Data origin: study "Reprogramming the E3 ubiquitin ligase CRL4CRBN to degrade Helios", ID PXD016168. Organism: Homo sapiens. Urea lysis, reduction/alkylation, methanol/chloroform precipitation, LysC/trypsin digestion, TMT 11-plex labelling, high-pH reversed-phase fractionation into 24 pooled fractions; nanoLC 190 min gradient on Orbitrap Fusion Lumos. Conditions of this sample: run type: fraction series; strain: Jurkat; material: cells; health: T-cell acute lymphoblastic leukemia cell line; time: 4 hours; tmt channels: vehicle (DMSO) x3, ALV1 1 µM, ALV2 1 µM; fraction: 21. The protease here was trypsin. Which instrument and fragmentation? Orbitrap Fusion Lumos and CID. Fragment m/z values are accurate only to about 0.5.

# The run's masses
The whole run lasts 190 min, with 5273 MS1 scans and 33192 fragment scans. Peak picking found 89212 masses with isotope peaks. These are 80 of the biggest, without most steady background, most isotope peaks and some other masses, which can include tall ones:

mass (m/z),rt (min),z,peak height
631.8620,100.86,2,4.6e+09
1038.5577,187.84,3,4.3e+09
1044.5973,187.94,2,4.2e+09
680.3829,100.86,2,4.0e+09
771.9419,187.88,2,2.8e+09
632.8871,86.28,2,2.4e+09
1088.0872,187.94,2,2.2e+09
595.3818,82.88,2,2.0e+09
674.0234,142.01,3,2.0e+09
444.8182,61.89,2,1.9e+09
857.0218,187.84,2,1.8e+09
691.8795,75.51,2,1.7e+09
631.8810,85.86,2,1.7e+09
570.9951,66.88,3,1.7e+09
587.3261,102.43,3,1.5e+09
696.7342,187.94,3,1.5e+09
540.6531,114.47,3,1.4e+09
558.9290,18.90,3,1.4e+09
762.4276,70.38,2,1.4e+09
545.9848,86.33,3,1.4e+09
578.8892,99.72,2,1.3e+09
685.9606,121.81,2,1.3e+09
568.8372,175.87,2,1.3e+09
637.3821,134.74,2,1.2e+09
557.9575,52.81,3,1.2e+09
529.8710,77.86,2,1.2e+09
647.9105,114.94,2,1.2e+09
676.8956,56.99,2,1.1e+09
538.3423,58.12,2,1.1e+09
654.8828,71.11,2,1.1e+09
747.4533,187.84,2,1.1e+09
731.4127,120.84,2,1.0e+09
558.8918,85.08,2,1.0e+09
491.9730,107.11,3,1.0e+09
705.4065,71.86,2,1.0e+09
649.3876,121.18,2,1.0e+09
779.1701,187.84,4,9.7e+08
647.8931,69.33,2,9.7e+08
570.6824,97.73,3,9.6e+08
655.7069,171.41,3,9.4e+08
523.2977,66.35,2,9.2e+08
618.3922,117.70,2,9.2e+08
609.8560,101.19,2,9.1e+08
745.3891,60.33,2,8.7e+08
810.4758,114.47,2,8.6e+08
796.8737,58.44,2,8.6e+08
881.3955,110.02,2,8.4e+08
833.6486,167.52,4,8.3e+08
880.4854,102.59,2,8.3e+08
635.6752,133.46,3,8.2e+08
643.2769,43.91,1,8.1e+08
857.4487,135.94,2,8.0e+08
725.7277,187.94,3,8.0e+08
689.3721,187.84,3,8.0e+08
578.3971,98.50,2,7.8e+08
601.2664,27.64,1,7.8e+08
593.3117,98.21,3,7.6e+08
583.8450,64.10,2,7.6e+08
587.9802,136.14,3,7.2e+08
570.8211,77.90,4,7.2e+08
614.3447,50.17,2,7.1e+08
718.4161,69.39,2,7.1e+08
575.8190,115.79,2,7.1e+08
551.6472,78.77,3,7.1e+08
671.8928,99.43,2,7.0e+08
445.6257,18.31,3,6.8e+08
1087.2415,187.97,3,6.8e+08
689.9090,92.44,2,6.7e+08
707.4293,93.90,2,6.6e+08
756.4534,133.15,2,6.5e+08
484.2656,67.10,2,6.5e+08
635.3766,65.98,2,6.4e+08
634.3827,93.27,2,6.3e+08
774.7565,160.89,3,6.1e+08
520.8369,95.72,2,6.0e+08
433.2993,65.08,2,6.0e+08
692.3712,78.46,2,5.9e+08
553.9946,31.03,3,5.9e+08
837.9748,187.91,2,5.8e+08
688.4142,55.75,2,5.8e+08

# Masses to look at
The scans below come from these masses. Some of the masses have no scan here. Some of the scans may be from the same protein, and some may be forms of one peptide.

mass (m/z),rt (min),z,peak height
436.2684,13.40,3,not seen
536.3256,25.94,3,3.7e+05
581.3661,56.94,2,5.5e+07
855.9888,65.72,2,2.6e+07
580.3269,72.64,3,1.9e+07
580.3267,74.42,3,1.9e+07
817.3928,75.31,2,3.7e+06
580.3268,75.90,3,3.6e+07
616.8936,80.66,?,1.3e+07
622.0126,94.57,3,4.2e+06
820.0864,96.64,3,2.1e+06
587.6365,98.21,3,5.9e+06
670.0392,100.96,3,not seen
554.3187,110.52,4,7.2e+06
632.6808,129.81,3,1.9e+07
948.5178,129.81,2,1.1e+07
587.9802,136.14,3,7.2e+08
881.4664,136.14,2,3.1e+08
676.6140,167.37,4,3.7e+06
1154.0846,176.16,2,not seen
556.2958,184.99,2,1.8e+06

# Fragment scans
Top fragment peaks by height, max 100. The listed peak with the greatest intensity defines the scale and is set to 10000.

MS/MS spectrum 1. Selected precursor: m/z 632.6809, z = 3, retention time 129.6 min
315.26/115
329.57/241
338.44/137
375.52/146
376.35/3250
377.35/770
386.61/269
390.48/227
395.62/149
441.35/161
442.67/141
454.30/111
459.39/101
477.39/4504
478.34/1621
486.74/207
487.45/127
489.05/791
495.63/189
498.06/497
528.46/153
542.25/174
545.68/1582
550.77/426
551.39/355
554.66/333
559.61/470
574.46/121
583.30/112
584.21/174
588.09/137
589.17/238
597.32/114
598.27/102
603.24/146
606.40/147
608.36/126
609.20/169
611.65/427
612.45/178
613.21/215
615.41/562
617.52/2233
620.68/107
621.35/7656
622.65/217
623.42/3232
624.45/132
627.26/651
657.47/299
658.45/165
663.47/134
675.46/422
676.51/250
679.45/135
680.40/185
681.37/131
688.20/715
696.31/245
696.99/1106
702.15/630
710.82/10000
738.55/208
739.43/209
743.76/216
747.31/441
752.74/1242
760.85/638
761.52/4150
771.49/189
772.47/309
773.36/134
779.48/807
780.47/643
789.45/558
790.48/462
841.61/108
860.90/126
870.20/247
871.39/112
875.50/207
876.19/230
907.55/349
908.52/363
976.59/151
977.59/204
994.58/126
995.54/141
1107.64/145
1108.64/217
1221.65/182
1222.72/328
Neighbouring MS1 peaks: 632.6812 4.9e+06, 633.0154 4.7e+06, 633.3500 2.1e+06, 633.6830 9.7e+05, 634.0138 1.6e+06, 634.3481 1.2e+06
Peptide call: (+229.16)-C(+57.02)TETWSLNSLVK(+229.16) (good)
Protein: Bifunctional 3'-5' exonuclease/ATP-dependent helicase WRN (WRN, Q14191)
Fragment assignments: 376.35 -> y_1, 377.35 -> y_1 M+1, 545.68 -> b_7-H2O(2+) or b_7-NH3(2+), 657.47 -> y_4-H2O, 658.45 -> y_4-H2O M+1, 675.46 -> y_4, 760.85 -> b_11(2+), 772.47 -> y_5-NH3, 773.36 -> y_5-NH3 M+1, 789.45 -> y_5, 907.55 -> b_5

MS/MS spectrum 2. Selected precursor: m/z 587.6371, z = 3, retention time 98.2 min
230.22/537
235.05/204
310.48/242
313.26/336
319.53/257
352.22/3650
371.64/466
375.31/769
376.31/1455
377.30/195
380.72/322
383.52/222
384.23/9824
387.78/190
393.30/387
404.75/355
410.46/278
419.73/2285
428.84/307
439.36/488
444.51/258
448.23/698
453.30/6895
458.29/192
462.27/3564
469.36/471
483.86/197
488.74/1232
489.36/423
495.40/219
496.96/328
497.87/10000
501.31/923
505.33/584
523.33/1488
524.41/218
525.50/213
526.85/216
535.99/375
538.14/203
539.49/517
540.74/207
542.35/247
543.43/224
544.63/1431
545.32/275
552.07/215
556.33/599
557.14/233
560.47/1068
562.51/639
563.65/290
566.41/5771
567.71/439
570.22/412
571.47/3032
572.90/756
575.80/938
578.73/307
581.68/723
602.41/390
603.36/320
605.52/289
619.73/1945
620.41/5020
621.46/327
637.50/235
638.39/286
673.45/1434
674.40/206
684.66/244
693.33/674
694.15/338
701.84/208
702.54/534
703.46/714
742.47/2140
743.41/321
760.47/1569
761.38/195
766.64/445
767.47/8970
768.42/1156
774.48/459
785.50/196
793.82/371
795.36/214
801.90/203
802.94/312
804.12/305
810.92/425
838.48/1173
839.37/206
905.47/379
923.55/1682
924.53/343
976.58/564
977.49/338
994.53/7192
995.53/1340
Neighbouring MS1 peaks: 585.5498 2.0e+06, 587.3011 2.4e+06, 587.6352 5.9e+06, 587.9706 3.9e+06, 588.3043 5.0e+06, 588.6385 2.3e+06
Peptide call: unassigned

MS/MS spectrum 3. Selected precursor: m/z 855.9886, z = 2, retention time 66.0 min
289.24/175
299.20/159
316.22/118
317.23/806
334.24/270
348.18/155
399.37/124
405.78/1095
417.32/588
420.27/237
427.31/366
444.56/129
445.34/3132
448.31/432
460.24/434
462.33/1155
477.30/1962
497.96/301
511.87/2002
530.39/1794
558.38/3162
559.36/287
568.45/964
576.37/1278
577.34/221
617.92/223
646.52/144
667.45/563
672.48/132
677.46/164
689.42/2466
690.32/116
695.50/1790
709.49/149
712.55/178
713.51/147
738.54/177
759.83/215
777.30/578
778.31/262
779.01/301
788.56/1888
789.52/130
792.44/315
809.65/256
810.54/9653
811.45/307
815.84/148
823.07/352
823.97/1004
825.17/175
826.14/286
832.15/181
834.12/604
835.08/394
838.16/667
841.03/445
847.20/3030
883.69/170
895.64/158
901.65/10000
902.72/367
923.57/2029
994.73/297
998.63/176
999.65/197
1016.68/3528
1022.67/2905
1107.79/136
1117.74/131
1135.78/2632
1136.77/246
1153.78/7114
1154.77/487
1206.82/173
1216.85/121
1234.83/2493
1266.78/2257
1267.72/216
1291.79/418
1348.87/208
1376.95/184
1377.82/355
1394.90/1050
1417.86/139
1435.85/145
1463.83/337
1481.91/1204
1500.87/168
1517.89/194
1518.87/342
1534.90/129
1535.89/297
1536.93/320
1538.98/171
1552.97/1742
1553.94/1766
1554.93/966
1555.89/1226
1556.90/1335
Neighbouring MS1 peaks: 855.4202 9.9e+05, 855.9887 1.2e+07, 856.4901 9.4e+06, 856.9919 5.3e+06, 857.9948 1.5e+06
Peptide call: (+229.16)-SQIHDIVLVGGSTR (firm)
Protein: Heat shock cognate 71 kDa protein (HSPA8, P11142)
Fragment assignments: 317.23 -> b_1, 417.32 -> a_2, 420.27 -> y_4, 427.31 -> b_2-H2O, 445.34 -> b_2, 460.24 -> y_5-NH3, 477.30 -> y_5, 511.87 -> b_7(2+), 530.39 -> a_3, 558.38 -> b_3, 568.45 -> b_8(2+) or y_11-H2O(2+), 576.37 -> y_6, 577.34 -> y_6 M+1, 617.92 -> b_9(2+), 667.45 -> a_4, 689.42 -> y_7, 690.32 -> y_7 M+1, 695.50 -> b_4, 788.56 -> y_8, 789.52 -> y_8 M+1, 792.44 -> b_5-H2O, 810.54 -> b_5, 811.45 -> b_5 M+1, 847.20 -> prec-H2O(2+), 901.65 -> y_9, 902.72 -> y_9 M+1, 923.57 -> b_6, 994.73 -> a_7, 1016.68 -> y_10, 1022.67 -> b_7, 1135.78 -> b_8, 1153.78 -> y_11, 1154.77 -> y_11 M+1, 1234.83 -> b_9, 1266.78 -> y_12, 1267.72 -> y_12 M+1, 1291.79 -> b_10, 1348.87 -> b_11, 1377.82 -> y_13-NH3, 1394.90 -> y_13, 1435.85 -> b_12, 1518.87 -> b_13-H2O, 1536.93 -> b_13

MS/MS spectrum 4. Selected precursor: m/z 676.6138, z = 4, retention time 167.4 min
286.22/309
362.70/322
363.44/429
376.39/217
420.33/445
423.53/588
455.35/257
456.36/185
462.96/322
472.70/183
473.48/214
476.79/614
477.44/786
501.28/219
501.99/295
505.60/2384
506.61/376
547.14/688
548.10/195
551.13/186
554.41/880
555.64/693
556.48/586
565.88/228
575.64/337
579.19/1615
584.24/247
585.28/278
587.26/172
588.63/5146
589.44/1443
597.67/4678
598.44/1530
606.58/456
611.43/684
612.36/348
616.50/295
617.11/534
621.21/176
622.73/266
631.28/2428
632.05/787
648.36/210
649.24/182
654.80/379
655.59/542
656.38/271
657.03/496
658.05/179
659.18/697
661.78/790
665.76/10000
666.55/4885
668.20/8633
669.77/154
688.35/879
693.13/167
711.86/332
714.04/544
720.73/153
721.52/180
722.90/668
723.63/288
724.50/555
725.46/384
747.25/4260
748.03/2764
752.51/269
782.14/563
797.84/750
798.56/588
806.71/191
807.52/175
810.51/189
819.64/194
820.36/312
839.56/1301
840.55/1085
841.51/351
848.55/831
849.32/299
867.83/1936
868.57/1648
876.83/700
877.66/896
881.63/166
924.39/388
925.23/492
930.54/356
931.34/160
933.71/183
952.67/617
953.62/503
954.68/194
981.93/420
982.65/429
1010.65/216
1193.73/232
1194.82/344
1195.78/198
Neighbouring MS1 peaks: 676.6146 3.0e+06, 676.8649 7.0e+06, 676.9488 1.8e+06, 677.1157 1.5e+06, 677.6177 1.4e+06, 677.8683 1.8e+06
Peptide call: (+229.16)-GPAVGIDLGTTYS(-18.01)C(+57.02)VGVFQHGK(+229.16) (fair)
Protein: Heat shock cognate 71 kDa protein (HSPA8, P11142), if the peptide is right
Fragment assignments: 376.39 -> y_1, 455.35 -> b_3, 505.60 -> b_9(2+), 554.41 -> b_4, 597.67 -> b_11-H2O(2+), 611.43 -> b_5, 612.36 -> b_5 M+1, 631.28 -> y_9(2+), 665.76 -> y_10(2+), 688.35 -> b_12(2+), 724.50 -> b_6, 747.25 -> y_11(2+), 839.56 -> b_7, 867.83 -> y_14-H2O(2+) or y_14-NH3(2+), 952.67 -> b_8

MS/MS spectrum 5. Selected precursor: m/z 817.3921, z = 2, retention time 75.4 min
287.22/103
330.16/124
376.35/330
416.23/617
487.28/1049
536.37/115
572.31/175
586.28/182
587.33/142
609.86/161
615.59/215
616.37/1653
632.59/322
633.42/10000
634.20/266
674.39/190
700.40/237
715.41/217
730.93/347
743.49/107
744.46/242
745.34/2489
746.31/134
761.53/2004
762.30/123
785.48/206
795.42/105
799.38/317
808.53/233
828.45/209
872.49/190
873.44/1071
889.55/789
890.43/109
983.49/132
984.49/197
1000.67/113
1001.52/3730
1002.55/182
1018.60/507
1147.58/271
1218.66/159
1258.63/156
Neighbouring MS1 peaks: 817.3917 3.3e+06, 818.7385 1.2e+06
Peptide call: (+42.01)-MIEAEEQQPC(+57.02)K(+229.16) (firm)
Protein: N6-Methyl-AMP deaminase (MAPDA, Q6DHV7)
Fragment assignments: 287.22 -> b_2, 376.35 -> y_1, 416.23 -> b_3, 487.28 -> b_4, 536.37 -> y_2, 616.37 -> b_5, 633.42 -> y_3, 730.93 -> y_10(2+), 744.46 -> y_4-NH3, 745.34 -> b_6, 746.31 -> b_6 M+1, 761.53 -> y_4, 808.53 -> prec-H2O(2+), 873.44 -> b_7, 889.55 -> y_5, 890.43 -> y_5 M+1, 983.49 -> b_8-H2O, 1001.52 -> b_8, 1002.55 -> b_8 M+1, 1018.60 -> y_6, 1147.58 -> y_7

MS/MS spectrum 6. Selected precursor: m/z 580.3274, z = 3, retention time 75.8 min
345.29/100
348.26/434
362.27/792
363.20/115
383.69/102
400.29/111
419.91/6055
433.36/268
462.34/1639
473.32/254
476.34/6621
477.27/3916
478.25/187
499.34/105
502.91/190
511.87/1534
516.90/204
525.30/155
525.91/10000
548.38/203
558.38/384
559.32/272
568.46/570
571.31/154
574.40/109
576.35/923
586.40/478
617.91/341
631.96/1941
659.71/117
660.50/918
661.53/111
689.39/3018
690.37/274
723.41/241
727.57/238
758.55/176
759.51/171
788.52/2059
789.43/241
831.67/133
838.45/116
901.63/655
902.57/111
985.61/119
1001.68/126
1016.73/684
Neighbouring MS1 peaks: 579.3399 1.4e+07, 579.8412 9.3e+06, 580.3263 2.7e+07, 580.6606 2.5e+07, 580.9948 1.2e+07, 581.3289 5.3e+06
Compared with scan 3, this peptide measures about 28.00 Da heavier. Shared peaks include scan 3's y_5, y_6, y_7, y_8, y_9 and y_10. Moved by the same mass, divided by the ion's charge: scan 3's b_2 to 473.32, b_3 to 586.40, b_4 to 723.41, b_7(2+) to 525.91, b_9(2+) to 631.96.
Peptide call: (+229.16)-S(+27.99)QIHDIVLVGGSTR (good)
Protein: Heat shock cognate 71 kDa protein (HSPA8, P11142)
Fragment assignments: 362.27 -> b_4(2+), 419.91 -> b_5(2+), 473.32 -> b_2, 476.34 -> b_6(2+), 477.27 -> y_5, 478.25 -> y_5 M+1, 516.90 -> b_7-H2O(2+), 525.91 -> b_7(2+), 576.35 -> y_6, 586.40 -> b_3, 631.96 -> b_9(2+), 660.50 -> b_10(2+), 689.39 -> y_7, 690.37 -> y_7 M+1, 723.41 -> b_4, 788.52 -> y_8, 789.43 -> y_8 M+1, 901.63 -> y_9, 902.57 -> y_9 M+1, 1016.73 -> y_10

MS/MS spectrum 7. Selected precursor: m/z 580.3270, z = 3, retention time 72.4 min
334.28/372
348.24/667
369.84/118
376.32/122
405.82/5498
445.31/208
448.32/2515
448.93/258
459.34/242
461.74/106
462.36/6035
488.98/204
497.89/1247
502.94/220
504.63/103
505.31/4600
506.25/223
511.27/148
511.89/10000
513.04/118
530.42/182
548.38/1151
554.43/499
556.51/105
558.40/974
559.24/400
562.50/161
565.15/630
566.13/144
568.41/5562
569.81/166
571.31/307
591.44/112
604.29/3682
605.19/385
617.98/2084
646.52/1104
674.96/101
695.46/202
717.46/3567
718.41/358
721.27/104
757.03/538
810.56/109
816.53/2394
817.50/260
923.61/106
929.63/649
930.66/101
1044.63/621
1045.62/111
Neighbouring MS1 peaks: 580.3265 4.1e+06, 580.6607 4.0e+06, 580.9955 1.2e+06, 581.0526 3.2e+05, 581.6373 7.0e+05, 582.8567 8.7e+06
Against scan 3, this peptide measures about 28.00 Da heavier. The peaks in common include scan 3's b_2, b_3, b_4, b_7(2+) and b_9(2+). Shifted by that mass: that scan's y_4 to 448.32, y_5 to 505.31, y_6 to 604.29, y_7 to 717.46, y_8 to 816.53.
Peptide call: (+229.16)-SQIHDIVLVGGST(+27.99)R (tentative); or (+229.16)-SQIHDIVLVGGS(+27.99)TR (speculative)
The site of the modification is ambiguous.
Protein: Heat shock cognate 71 kDa protein (HSPA8, P11142)
Fragment assignments, taking the likeliest candidate: 348.24 -> b_4(2+), 405.82 -> b_5(2+), 445.31 -> b_2, 448.32 -> y_4, 462.36 -> b_6(2+), 502.94 -> b_7-H2O(2+), 505.31 -> y_5, 506.25 -> y_5 M+1, 511.89 -> b_7(2+), 558.40 -> b_3, 559.24 -> b_3 M+1, 568.41 -> b_8(2+), 604.29 -> y_6, 605.19 -> y_6 M+1, 617.98 -> b_9(2+), 646.52 -> b_10(2+), 695.46 -> b_4, 717.46 -> y_7, 816.53 -> y_8, 817.50 -> y_8 M+1, 929.63 -> y_9, 930.66 -> y_9 M+1, 1044.63 -> y_10, 1045.62 -> y_10 M+1

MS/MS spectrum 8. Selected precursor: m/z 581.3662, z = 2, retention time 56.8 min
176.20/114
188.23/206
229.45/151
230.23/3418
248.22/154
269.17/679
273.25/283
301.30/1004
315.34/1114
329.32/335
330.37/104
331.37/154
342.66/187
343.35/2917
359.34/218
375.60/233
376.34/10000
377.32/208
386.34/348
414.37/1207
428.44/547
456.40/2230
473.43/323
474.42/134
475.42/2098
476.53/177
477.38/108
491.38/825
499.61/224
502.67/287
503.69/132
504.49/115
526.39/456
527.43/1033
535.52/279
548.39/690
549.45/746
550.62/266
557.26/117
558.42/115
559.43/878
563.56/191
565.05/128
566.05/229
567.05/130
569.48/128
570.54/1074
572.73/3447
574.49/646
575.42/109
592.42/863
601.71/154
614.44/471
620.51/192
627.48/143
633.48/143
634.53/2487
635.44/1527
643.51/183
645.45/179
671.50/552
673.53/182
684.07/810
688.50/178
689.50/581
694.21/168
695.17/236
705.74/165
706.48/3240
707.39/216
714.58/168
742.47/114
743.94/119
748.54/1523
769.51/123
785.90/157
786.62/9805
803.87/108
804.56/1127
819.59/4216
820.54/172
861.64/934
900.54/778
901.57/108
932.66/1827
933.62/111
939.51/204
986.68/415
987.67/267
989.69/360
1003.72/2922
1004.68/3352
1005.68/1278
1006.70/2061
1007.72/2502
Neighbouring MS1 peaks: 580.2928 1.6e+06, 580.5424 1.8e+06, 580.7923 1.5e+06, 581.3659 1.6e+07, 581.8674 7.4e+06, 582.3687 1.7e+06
Peptide call: (+229.16)-AILSGDK(+229.16) (firm)
Protein: Heat shock cognate 71 kDa protein (HSPA8, P11142)
Fragment assignments: 273.25 -> a_1, 301.30 -> b_1, 359.34 -> y_1-NH3, 376.34 -> y_1, 377.32 -> y_1 M+1, 386.34 -> a_2, 414.37 -> b_2, 473.43 -> y_2-H2O, 491.38 -> y_2, 527.43 -> b_3, 548.39 -> y_3, 572.73 -> prec-H2O(2+), 614.44 -> b_4, 635.44 -> y_4, 671.50 -> b_5, 748.54 -> y_5, 786.62 -> b_6, 861.64 -> y_6

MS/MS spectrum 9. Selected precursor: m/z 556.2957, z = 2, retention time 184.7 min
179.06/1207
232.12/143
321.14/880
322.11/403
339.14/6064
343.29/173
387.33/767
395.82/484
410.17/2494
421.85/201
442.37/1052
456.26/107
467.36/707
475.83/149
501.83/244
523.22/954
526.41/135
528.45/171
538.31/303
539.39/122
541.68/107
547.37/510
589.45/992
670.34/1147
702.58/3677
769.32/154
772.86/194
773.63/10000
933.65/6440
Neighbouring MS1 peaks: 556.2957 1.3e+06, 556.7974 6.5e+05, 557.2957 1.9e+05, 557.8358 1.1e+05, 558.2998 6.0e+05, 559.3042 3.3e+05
Peptide call: (+229.16)-LVFLAC(+57.02)C(+57.02) (firm)
Protein: DNA replication licensing factor MCM6 (MCM6, Q14566)
Fragment assignments: 179.06 -> y_1, 321.14 -> y_2-H2O, 339.14 -> y_2, 343.29 -> b_1, 410.17 -> y_3, 442.37 -> b_2, 523.22 -> y_4, 547.37 -> prec-H2O(2+), 589.45 -> b_3, 670.34 -> y_5, 702.58 -> b_4, 773.63 -> b_5, 933.65 -> b_6

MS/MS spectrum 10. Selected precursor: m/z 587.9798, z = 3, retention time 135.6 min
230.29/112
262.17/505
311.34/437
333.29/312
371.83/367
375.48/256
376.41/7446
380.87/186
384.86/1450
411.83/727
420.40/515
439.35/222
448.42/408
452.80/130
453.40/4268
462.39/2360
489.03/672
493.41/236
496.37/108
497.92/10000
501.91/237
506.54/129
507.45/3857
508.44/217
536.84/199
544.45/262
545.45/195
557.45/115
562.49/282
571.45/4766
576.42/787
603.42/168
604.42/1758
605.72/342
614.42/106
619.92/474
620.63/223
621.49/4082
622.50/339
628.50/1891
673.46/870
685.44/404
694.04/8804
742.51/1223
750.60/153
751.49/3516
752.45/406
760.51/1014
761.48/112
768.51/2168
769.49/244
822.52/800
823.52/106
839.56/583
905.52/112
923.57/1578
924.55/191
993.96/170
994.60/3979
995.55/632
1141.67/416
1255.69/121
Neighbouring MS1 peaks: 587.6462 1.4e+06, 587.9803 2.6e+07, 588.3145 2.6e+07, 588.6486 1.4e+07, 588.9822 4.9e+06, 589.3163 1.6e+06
Peptide call: (+229.16)-NSLESYAFNMK(+229.16) (firm)
Protein: Heat shock cognate 71 kDa protein (HSPA8, P11142)
Fragment assignments: 311.34 -> y_3(2+), 371.83 -> b_5-H2O(2+), 376.41 -> y_1, 384.86 -> y_4(2+), 420.40 -> y_5(2+), 453.40 -> b_6-H2O(2+), 462.39 -> b_6(2+), 489.03 -> b_7-H2O(2+), 497.92 -> b_7(2+), 501.91 -> y_6(2+), 507.45 -> y_2, 508.44 -> y_2 M+1, 544.45 -> b_3, 562.49 -> b_8-H2O(2+), 571.45 -> b_8(2+), 604.42 -> y_3-NH3, 621.49 -> y_3, 622.50 -> y_3 M+1, 628.50 -> b_9(2+), 673.46 -> b_4, 694.04 -> b_10(2+), 742.51 -> b_5-H2O, 751.49 -> y_4-NH3, 752.45 -> y_4-NH3 M+1, 760.51 -> b_5, 761.48 -> b_5 M+1, 768.51 -> y_4, 769.49 -> y_4 M+1, 822.52 -> y_5-NH3, 823.52 -> y_5-NH3 M+1, 839.56 -> y_5, 923.57 -> b_6, 924.55 -> b_6 M+1, 994.60 -> b_7, 995.55 -> b_7 M+1, 1141.67 -> b_8, 1255.69 -> b_9

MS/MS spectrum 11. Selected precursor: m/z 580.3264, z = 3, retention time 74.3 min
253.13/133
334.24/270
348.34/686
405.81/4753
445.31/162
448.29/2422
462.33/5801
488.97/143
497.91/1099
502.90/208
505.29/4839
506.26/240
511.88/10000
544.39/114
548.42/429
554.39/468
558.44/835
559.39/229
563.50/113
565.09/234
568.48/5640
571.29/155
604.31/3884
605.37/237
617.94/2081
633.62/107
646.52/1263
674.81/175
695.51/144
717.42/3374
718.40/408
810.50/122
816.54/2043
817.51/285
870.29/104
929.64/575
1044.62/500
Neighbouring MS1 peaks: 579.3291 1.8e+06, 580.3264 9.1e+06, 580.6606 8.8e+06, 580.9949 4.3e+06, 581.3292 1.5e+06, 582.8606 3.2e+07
Compared with scan 3, the neutral mass is about 27.99 Da heavier. Recurring here: scan 3's b_2, b_3, b_5, b_7(2+) and b_9(2+). Moved by the same mass: that scan's y_4 to 448.29, y_5 to 505.29, y_6 to 604.31, y_7 to 717.42, y_8 to 816.54.
Peptide call: (+229.16)-SQIHDIVLVGGST(+27.99)R (fair); or (+229.16)-SQIHDIVLVGGS(+27.99)TR (speculative)
The site of the modification is ambiguous.
Protein: Heat shock cognate 71 kDa protein (HSPA8, P11142)
Fragment assignments, taking the likeliest candidate: 348.34 -> b_4(2+), 405.81 -> b_5(2+), 445.31 -> b_2, 448.29 -> y_4, 462.33 -> b_6(2+), 502.90 -> b_7-H2O(2+), 505.29 -> y_5, 506.26 -> y_5 M+1, 511.88 -> b_7(2+), 558.44 -> b_3, 568.48 -> b_8(2+), 604.31 -> y_6, 605.37 -> y_6 M+1, 617.94 -> b_9(2+), 646.52 -> b_10(2+), 717.42 -> y_7, 810.50 -> b_5, 816.54 -> y_8, 817.51 -> y_8 M+1, 929.64 -> y_9, 1044.62 -> y_10

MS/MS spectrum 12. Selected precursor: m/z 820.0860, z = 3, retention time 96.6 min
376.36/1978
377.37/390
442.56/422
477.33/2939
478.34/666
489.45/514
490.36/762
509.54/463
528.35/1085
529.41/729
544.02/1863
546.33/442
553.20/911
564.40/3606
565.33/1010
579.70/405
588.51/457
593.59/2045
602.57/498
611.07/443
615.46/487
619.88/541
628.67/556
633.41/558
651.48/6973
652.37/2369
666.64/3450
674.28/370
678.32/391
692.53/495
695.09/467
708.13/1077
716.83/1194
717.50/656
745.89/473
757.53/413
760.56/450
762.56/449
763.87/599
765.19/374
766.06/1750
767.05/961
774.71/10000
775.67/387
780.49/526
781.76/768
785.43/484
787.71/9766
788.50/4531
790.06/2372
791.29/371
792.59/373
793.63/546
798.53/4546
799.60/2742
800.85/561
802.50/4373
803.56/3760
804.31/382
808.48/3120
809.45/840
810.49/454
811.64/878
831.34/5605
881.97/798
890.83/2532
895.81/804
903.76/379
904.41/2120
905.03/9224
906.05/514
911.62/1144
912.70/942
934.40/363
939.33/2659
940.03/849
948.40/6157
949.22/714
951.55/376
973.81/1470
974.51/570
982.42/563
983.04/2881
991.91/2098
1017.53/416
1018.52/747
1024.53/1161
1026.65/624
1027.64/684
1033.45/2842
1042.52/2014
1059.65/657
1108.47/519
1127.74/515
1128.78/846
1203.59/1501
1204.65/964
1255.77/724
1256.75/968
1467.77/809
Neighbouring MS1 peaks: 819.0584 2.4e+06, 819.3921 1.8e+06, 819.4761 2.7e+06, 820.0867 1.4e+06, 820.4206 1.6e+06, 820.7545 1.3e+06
Peptide call: (+229.16)-HFC(+57.02)QTNSVQTDLFSSTK(+229.16) (firm)
Protein: Bifunctional 3'-5' exonuclease/ATP-dependent helicase WRN (WRN, Q14191)
Fragment assignments: 376.36 -> y_1, 377.37 -> y_1 M+1, 477.33 -> y_2, 478.34 -> y_2 M+1, 564.40 -> y_3, 565.33 -> y_3 M+1, 593.59 -> b_8-H2O(2+), 633.41 -> y_4-H2O, 651.48 -> y_4, 652.37 -> y_4 M+1, 666.64 -> b_9(2+), 708.13 -> b_10-H2O(2+), 716.83 -> b_10(2+), 774.71 -> b_11(2+), 780.49 -> y_5-H2O, 785.43 -> b_4-NH3, 798.53 -> y_5, 799.60 -> y_5 M+1, 802.50 -> b_4, 831.34 -> b_12(2+), 904.41 -> b_13(2+), 911.62 -> y_6, 948.40 -> b_14(2+), 991.91 -> b_15(2+), 1017.53 -> b_6, 1026.65 -> y_7, 1127.74 -> y_8, 1203.59 -> b_8, 1204.65 -> b_8 M+1, 1255.77 -> y_9

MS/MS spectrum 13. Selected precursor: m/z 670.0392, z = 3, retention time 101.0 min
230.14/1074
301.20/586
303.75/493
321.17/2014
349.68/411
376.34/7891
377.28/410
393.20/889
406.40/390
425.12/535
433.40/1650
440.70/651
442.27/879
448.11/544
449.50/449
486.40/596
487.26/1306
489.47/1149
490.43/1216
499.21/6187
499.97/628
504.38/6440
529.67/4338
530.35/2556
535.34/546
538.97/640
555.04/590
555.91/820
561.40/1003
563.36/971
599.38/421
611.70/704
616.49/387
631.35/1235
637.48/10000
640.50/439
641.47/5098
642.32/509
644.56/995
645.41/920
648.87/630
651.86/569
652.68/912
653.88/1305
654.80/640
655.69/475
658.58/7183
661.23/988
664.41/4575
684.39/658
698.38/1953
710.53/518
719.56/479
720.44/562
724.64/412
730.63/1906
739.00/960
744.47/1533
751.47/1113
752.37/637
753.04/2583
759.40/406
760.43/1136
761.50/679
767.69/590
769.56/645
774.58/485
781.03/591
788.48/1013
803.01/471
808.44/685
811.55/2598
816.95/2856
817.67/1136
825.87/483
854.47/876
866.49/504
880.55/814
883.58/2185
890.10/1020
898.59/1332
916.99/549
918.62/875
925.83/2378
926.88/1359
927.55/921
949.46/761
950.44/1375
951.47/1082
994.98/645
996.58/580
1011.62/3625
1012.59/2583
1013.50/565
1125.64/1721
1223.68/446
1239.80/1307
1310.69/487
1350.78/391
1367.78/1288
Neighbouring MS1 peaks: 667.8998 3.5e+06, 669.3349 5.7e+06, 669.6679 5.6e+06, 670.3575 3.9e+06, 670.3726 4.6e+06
Peptide call: (+229.16)-AFSYLSNLNQHQK(+229.16) (firm)
Protein: Zinc finger protein 184 (ZNF184, Q99676)
Fragment assignments: 301.20 -> b_1, 376.34 -> y_1, 377.28 -> y_1 M+1, 442.27 -> y_5(2+), 486.40 -> y_2-H2O, 499.21 -> y_6(2+), 504.38 -> y_2, 535.34 -> b_3, 555.91 -> y_7(2+), 563.36 -> b_8(2+), 599.38 -> y_8(2+), 641.47 -> y_3, 642.32 -> y_3 M+1, 664.41 -> prec-H2O(3+), 684.39 -> b_10(2+), 698.38 -> b_4, 751.47 -> y_4-H2O, 752.37 -> y_4-H2O M+1, 753.04 -> b_11(2+), 769.56 -> y_4, 781.03 -> y_11(2+), 811.55 -> b_5, 816.95 -> b_12(2+), 854.47 -> y_12(2+), 866.49 -> y_5-NH3, 880.55 -> b_6-H2O, 883.58 -> y_5, 898.59 -> b_6, 996.58 -> y_6, 1125.64 -> b_8, 1239.80 -> b_9, 1350.78 -> b_10-NH3, 1367.78 -> b_10

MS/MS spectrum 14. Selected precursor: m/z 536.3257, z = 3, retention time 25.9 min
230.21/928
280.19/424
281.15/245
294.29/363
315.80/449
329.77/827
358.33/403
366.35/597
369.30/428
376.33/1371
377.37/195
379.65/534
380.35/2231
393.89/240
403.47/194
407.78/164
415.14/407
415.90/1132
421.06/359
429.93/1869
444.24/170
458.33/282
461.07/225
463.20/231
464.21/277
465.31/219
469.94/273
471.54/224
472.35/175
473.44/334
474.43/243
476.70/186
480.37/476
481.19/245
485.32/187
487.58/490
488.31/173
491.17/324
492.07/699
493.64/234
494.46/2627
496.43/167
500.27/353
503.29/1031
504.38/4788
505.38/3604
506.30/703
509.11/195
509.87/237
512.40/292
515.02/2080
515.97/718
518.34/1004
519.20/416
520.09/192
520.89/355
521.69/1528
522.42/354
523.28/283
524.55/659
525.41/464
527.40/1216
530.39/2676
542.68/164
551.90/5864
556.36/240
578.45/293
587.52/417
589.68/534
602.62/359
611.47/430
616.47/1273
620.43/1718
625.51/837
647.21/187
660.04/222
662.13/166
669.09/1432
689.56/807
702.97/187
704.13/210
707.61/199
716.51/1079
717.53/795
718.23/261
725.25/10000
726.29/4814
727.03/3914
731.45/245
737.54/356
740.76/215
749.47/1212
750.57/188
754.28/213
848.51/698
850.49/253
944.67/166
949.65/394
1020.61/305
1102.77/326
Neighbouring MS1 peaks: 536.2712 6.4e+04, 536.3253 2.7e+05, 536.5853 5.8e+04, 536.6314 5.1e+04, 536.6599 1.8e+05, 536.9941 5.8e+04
Peptide call: (+229.16)-K(+229.16)ATVEDEK(+229.16) (firm)
Protein: Heat shock cognate 71 kDa protein (HSPA8, P11142)
Fragment assignments: 329.77 -> b_2(2+), 376.33 -> y_1, 377.37 -> y_1 M+1, 380.35 -> b_3(2+), 415.90 -> y_5-H2O(2+), 429.93 -> b_4(2+), 494.46 -> b_5(2+), 530.39 -> prec-H2O(3+), 551.90 -> b_6(2+), 587.52 -> b_1, 616.47 -> b_7(2+), 620.43 -> y_3, 749.47 -> y_4, 750.57 -> y_4 M+1, 848.51 -> y_5, 949.65 -> y_6, 1020.61 -> y_7, 1102.77 -> b_6

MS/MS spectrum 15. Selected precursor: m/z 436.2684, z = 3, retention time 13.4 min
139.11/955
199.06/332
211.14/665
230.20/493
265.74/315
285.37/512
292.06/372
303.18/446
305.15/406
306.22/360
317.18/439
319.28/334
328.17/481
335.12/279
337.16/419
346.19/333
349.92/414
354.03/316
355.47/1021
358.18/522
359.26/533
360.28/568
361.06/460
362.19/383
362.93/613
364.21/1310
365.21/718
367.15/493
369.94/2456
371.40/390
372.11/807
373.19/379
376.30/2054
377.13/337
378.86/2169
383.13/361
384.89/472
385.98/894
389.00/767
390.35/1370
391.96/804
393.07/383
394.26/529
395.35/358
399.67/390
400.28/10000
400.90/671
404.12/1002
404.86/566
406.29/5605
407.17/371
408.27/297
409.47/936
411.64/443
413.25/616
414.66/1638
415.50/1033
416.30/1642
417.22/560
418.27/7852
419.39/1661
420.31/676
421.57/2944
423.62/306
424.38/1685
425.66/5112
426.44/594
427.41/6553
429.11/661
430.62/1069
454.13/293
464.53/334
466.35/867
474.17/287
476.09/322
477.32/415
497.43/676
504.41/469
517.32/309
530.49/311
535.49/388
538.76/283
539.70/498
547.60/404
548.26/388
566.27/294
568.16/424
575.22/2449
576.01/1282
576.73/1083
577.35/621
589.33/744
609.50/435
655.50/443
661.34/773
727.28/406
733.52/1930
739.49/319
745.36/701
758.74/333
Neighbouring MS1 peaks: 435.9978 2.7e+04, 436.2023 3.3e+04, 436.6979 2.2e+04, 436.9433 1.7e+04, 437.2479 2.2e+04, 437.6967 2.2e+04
Peptide call: no confident match

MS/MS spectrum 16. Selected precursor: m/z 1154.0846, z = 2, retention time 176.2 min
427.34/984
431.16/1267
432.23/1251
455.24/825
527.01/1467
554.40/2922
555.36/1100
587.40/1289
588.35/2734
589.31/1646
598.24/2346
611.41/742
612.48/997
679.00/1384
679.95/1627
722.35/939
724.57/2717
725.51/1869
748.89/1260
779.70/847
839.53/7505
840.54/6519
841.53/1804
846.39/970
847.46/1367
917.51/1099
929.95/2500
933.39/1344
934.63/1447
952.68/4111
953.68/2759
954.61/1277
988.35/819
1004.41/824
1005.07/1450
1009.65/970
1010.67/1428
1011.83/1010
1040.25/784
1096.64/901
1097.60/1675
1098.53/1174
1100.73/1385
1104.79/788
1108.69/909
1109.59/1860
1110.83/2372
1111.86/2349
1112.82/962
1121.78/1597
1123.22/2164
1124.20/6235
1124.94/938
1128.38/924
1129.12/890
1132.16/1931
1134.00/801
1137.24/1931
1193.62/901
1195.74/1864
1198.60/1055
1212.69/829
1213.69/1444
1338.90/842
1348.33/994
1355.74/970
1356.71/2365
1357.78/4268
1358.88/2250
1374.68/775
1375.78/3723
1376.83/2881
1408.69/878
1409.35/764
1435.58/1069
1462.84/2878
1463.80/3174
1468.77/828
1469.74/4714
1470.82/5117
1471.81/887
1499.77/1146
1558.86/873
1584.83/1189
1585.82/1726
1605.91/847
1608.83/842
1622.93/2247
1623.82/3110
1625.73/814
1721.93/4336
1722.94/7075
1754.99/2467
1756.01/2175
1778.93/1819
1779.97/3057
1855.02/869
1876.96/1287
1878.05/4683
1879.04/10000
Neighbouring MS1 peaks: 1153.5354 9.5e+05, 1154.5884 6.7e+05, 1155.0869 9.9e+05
Peptide call: (+229.16)-GPAVGIDLGTTYSC(+57.02)VGVFQH (firm)
Protein: Heat shock cognate 71 kDa protein (HSPA8, P11142)
Fragment assignments: 427.34 -> a_3, 431.16 -> y_3, 455.24 -> b_3, 554.40 -> b_4, 555.36 -> b_4 M+1, 587.40 -> y_5, 611.41 -> b_5, 724.57 -> b_6, 839.53 -> b_7, 846.39 -> y_7, 933.39 -> y_8, 934.63 -> b_8-H2O, 952.68 -> b_8, 953.68 -> b_8 M+1, 1009.65 -> b_9, 1096.64 -> y_9, 1110.83 -> b_10, 1355.74 -> y_12, 1374.68 -> b_12, 1468.77 -> y_13, 1876.96 -> b_17

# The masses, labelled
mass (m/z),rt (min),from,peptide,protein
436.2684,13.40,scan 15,no label,-
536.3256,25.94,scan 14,(+229.16)-K(+229.16)ATVEDEK(+229.16),HSPA8
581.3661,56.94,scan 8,(+229.16)-AILSGDK(+229.16),HSPA8
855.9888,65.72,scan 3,(+229.16)-SQIHDIVLVGGSTR,HSPA8
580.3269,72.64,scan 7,(+229.16)-SQIHDIVLVGGST(+27.99)R (site uncertain),HSPA8
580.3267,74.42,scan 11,(+229.16)-SQIHDIVLVGGST(+27.99)R (site uncertain),HSPA8
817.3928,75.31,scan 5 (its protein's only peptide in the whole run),(+42.01)-MIEAEEQQPC(+57.02)K(+229.16),MAPDA (rests on one peptide)
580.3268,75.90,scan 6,(+229.16)-S(+27.99)QIHDIVLVGGSTR,HSPA8
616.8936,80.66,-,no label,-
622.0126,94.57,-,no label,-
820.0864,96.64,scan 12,(+229.16)-HFC(+57.02)QTNSVQTDLFSSTK(+229.16),WRN
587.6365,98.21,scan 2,no label,-
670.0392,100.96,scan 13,(+229.16)-AFSYLSNLNQHQK(+229.16),ZNF184
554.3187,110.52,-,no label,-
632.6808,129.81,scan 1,(+229.16)-C(+57.02)TETWSLNSLVK(+229.16),WRN
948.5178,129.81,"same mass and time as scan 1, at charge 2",(+229.16)-C(+57.02)TETWSLNSLVK(+229.16),WRN
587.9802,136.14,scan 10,(+229.16)-NSLESYAFNMK(+229.16),HSPA8
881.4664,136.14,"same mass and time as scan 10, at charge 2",(+229.16)-NSLESYAFNMK(+229.16),HSPA8
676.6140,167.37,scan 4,(+229.16)-GPAVGIDLGTTYS(-18.01)C(+57.02)VGVFQHGK(+229.16) (uncertain),"HSPA8, if the peptide is right"
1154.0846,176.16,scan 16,(+229.16)-GPAVGIDLGTTYSC(+57.02)VGVFQH,HSPA8
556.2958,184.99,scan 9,(+229.16)-LVFLAC(+57.02)C(+57.02),MCM6

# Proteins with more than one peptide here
- Scans 1 and 12: 2 peptides of Bifunctional 3'-5' exonuclease/ATP-dependent helicase WRN (WRN, Q14191). These scans cover residues 171-182 and 1221-1237 of its 1432 residues.
- Scans 3, 6, 7, 8, 10, 11, 14 and 16: 5 peptides of Heat shock cognate 71 kDa protein (HSPA8, P11142). These scans cover residues 4-23, 329-342, 378-384 and 540-557 of its 646 residues. Scan 4 may belong here too.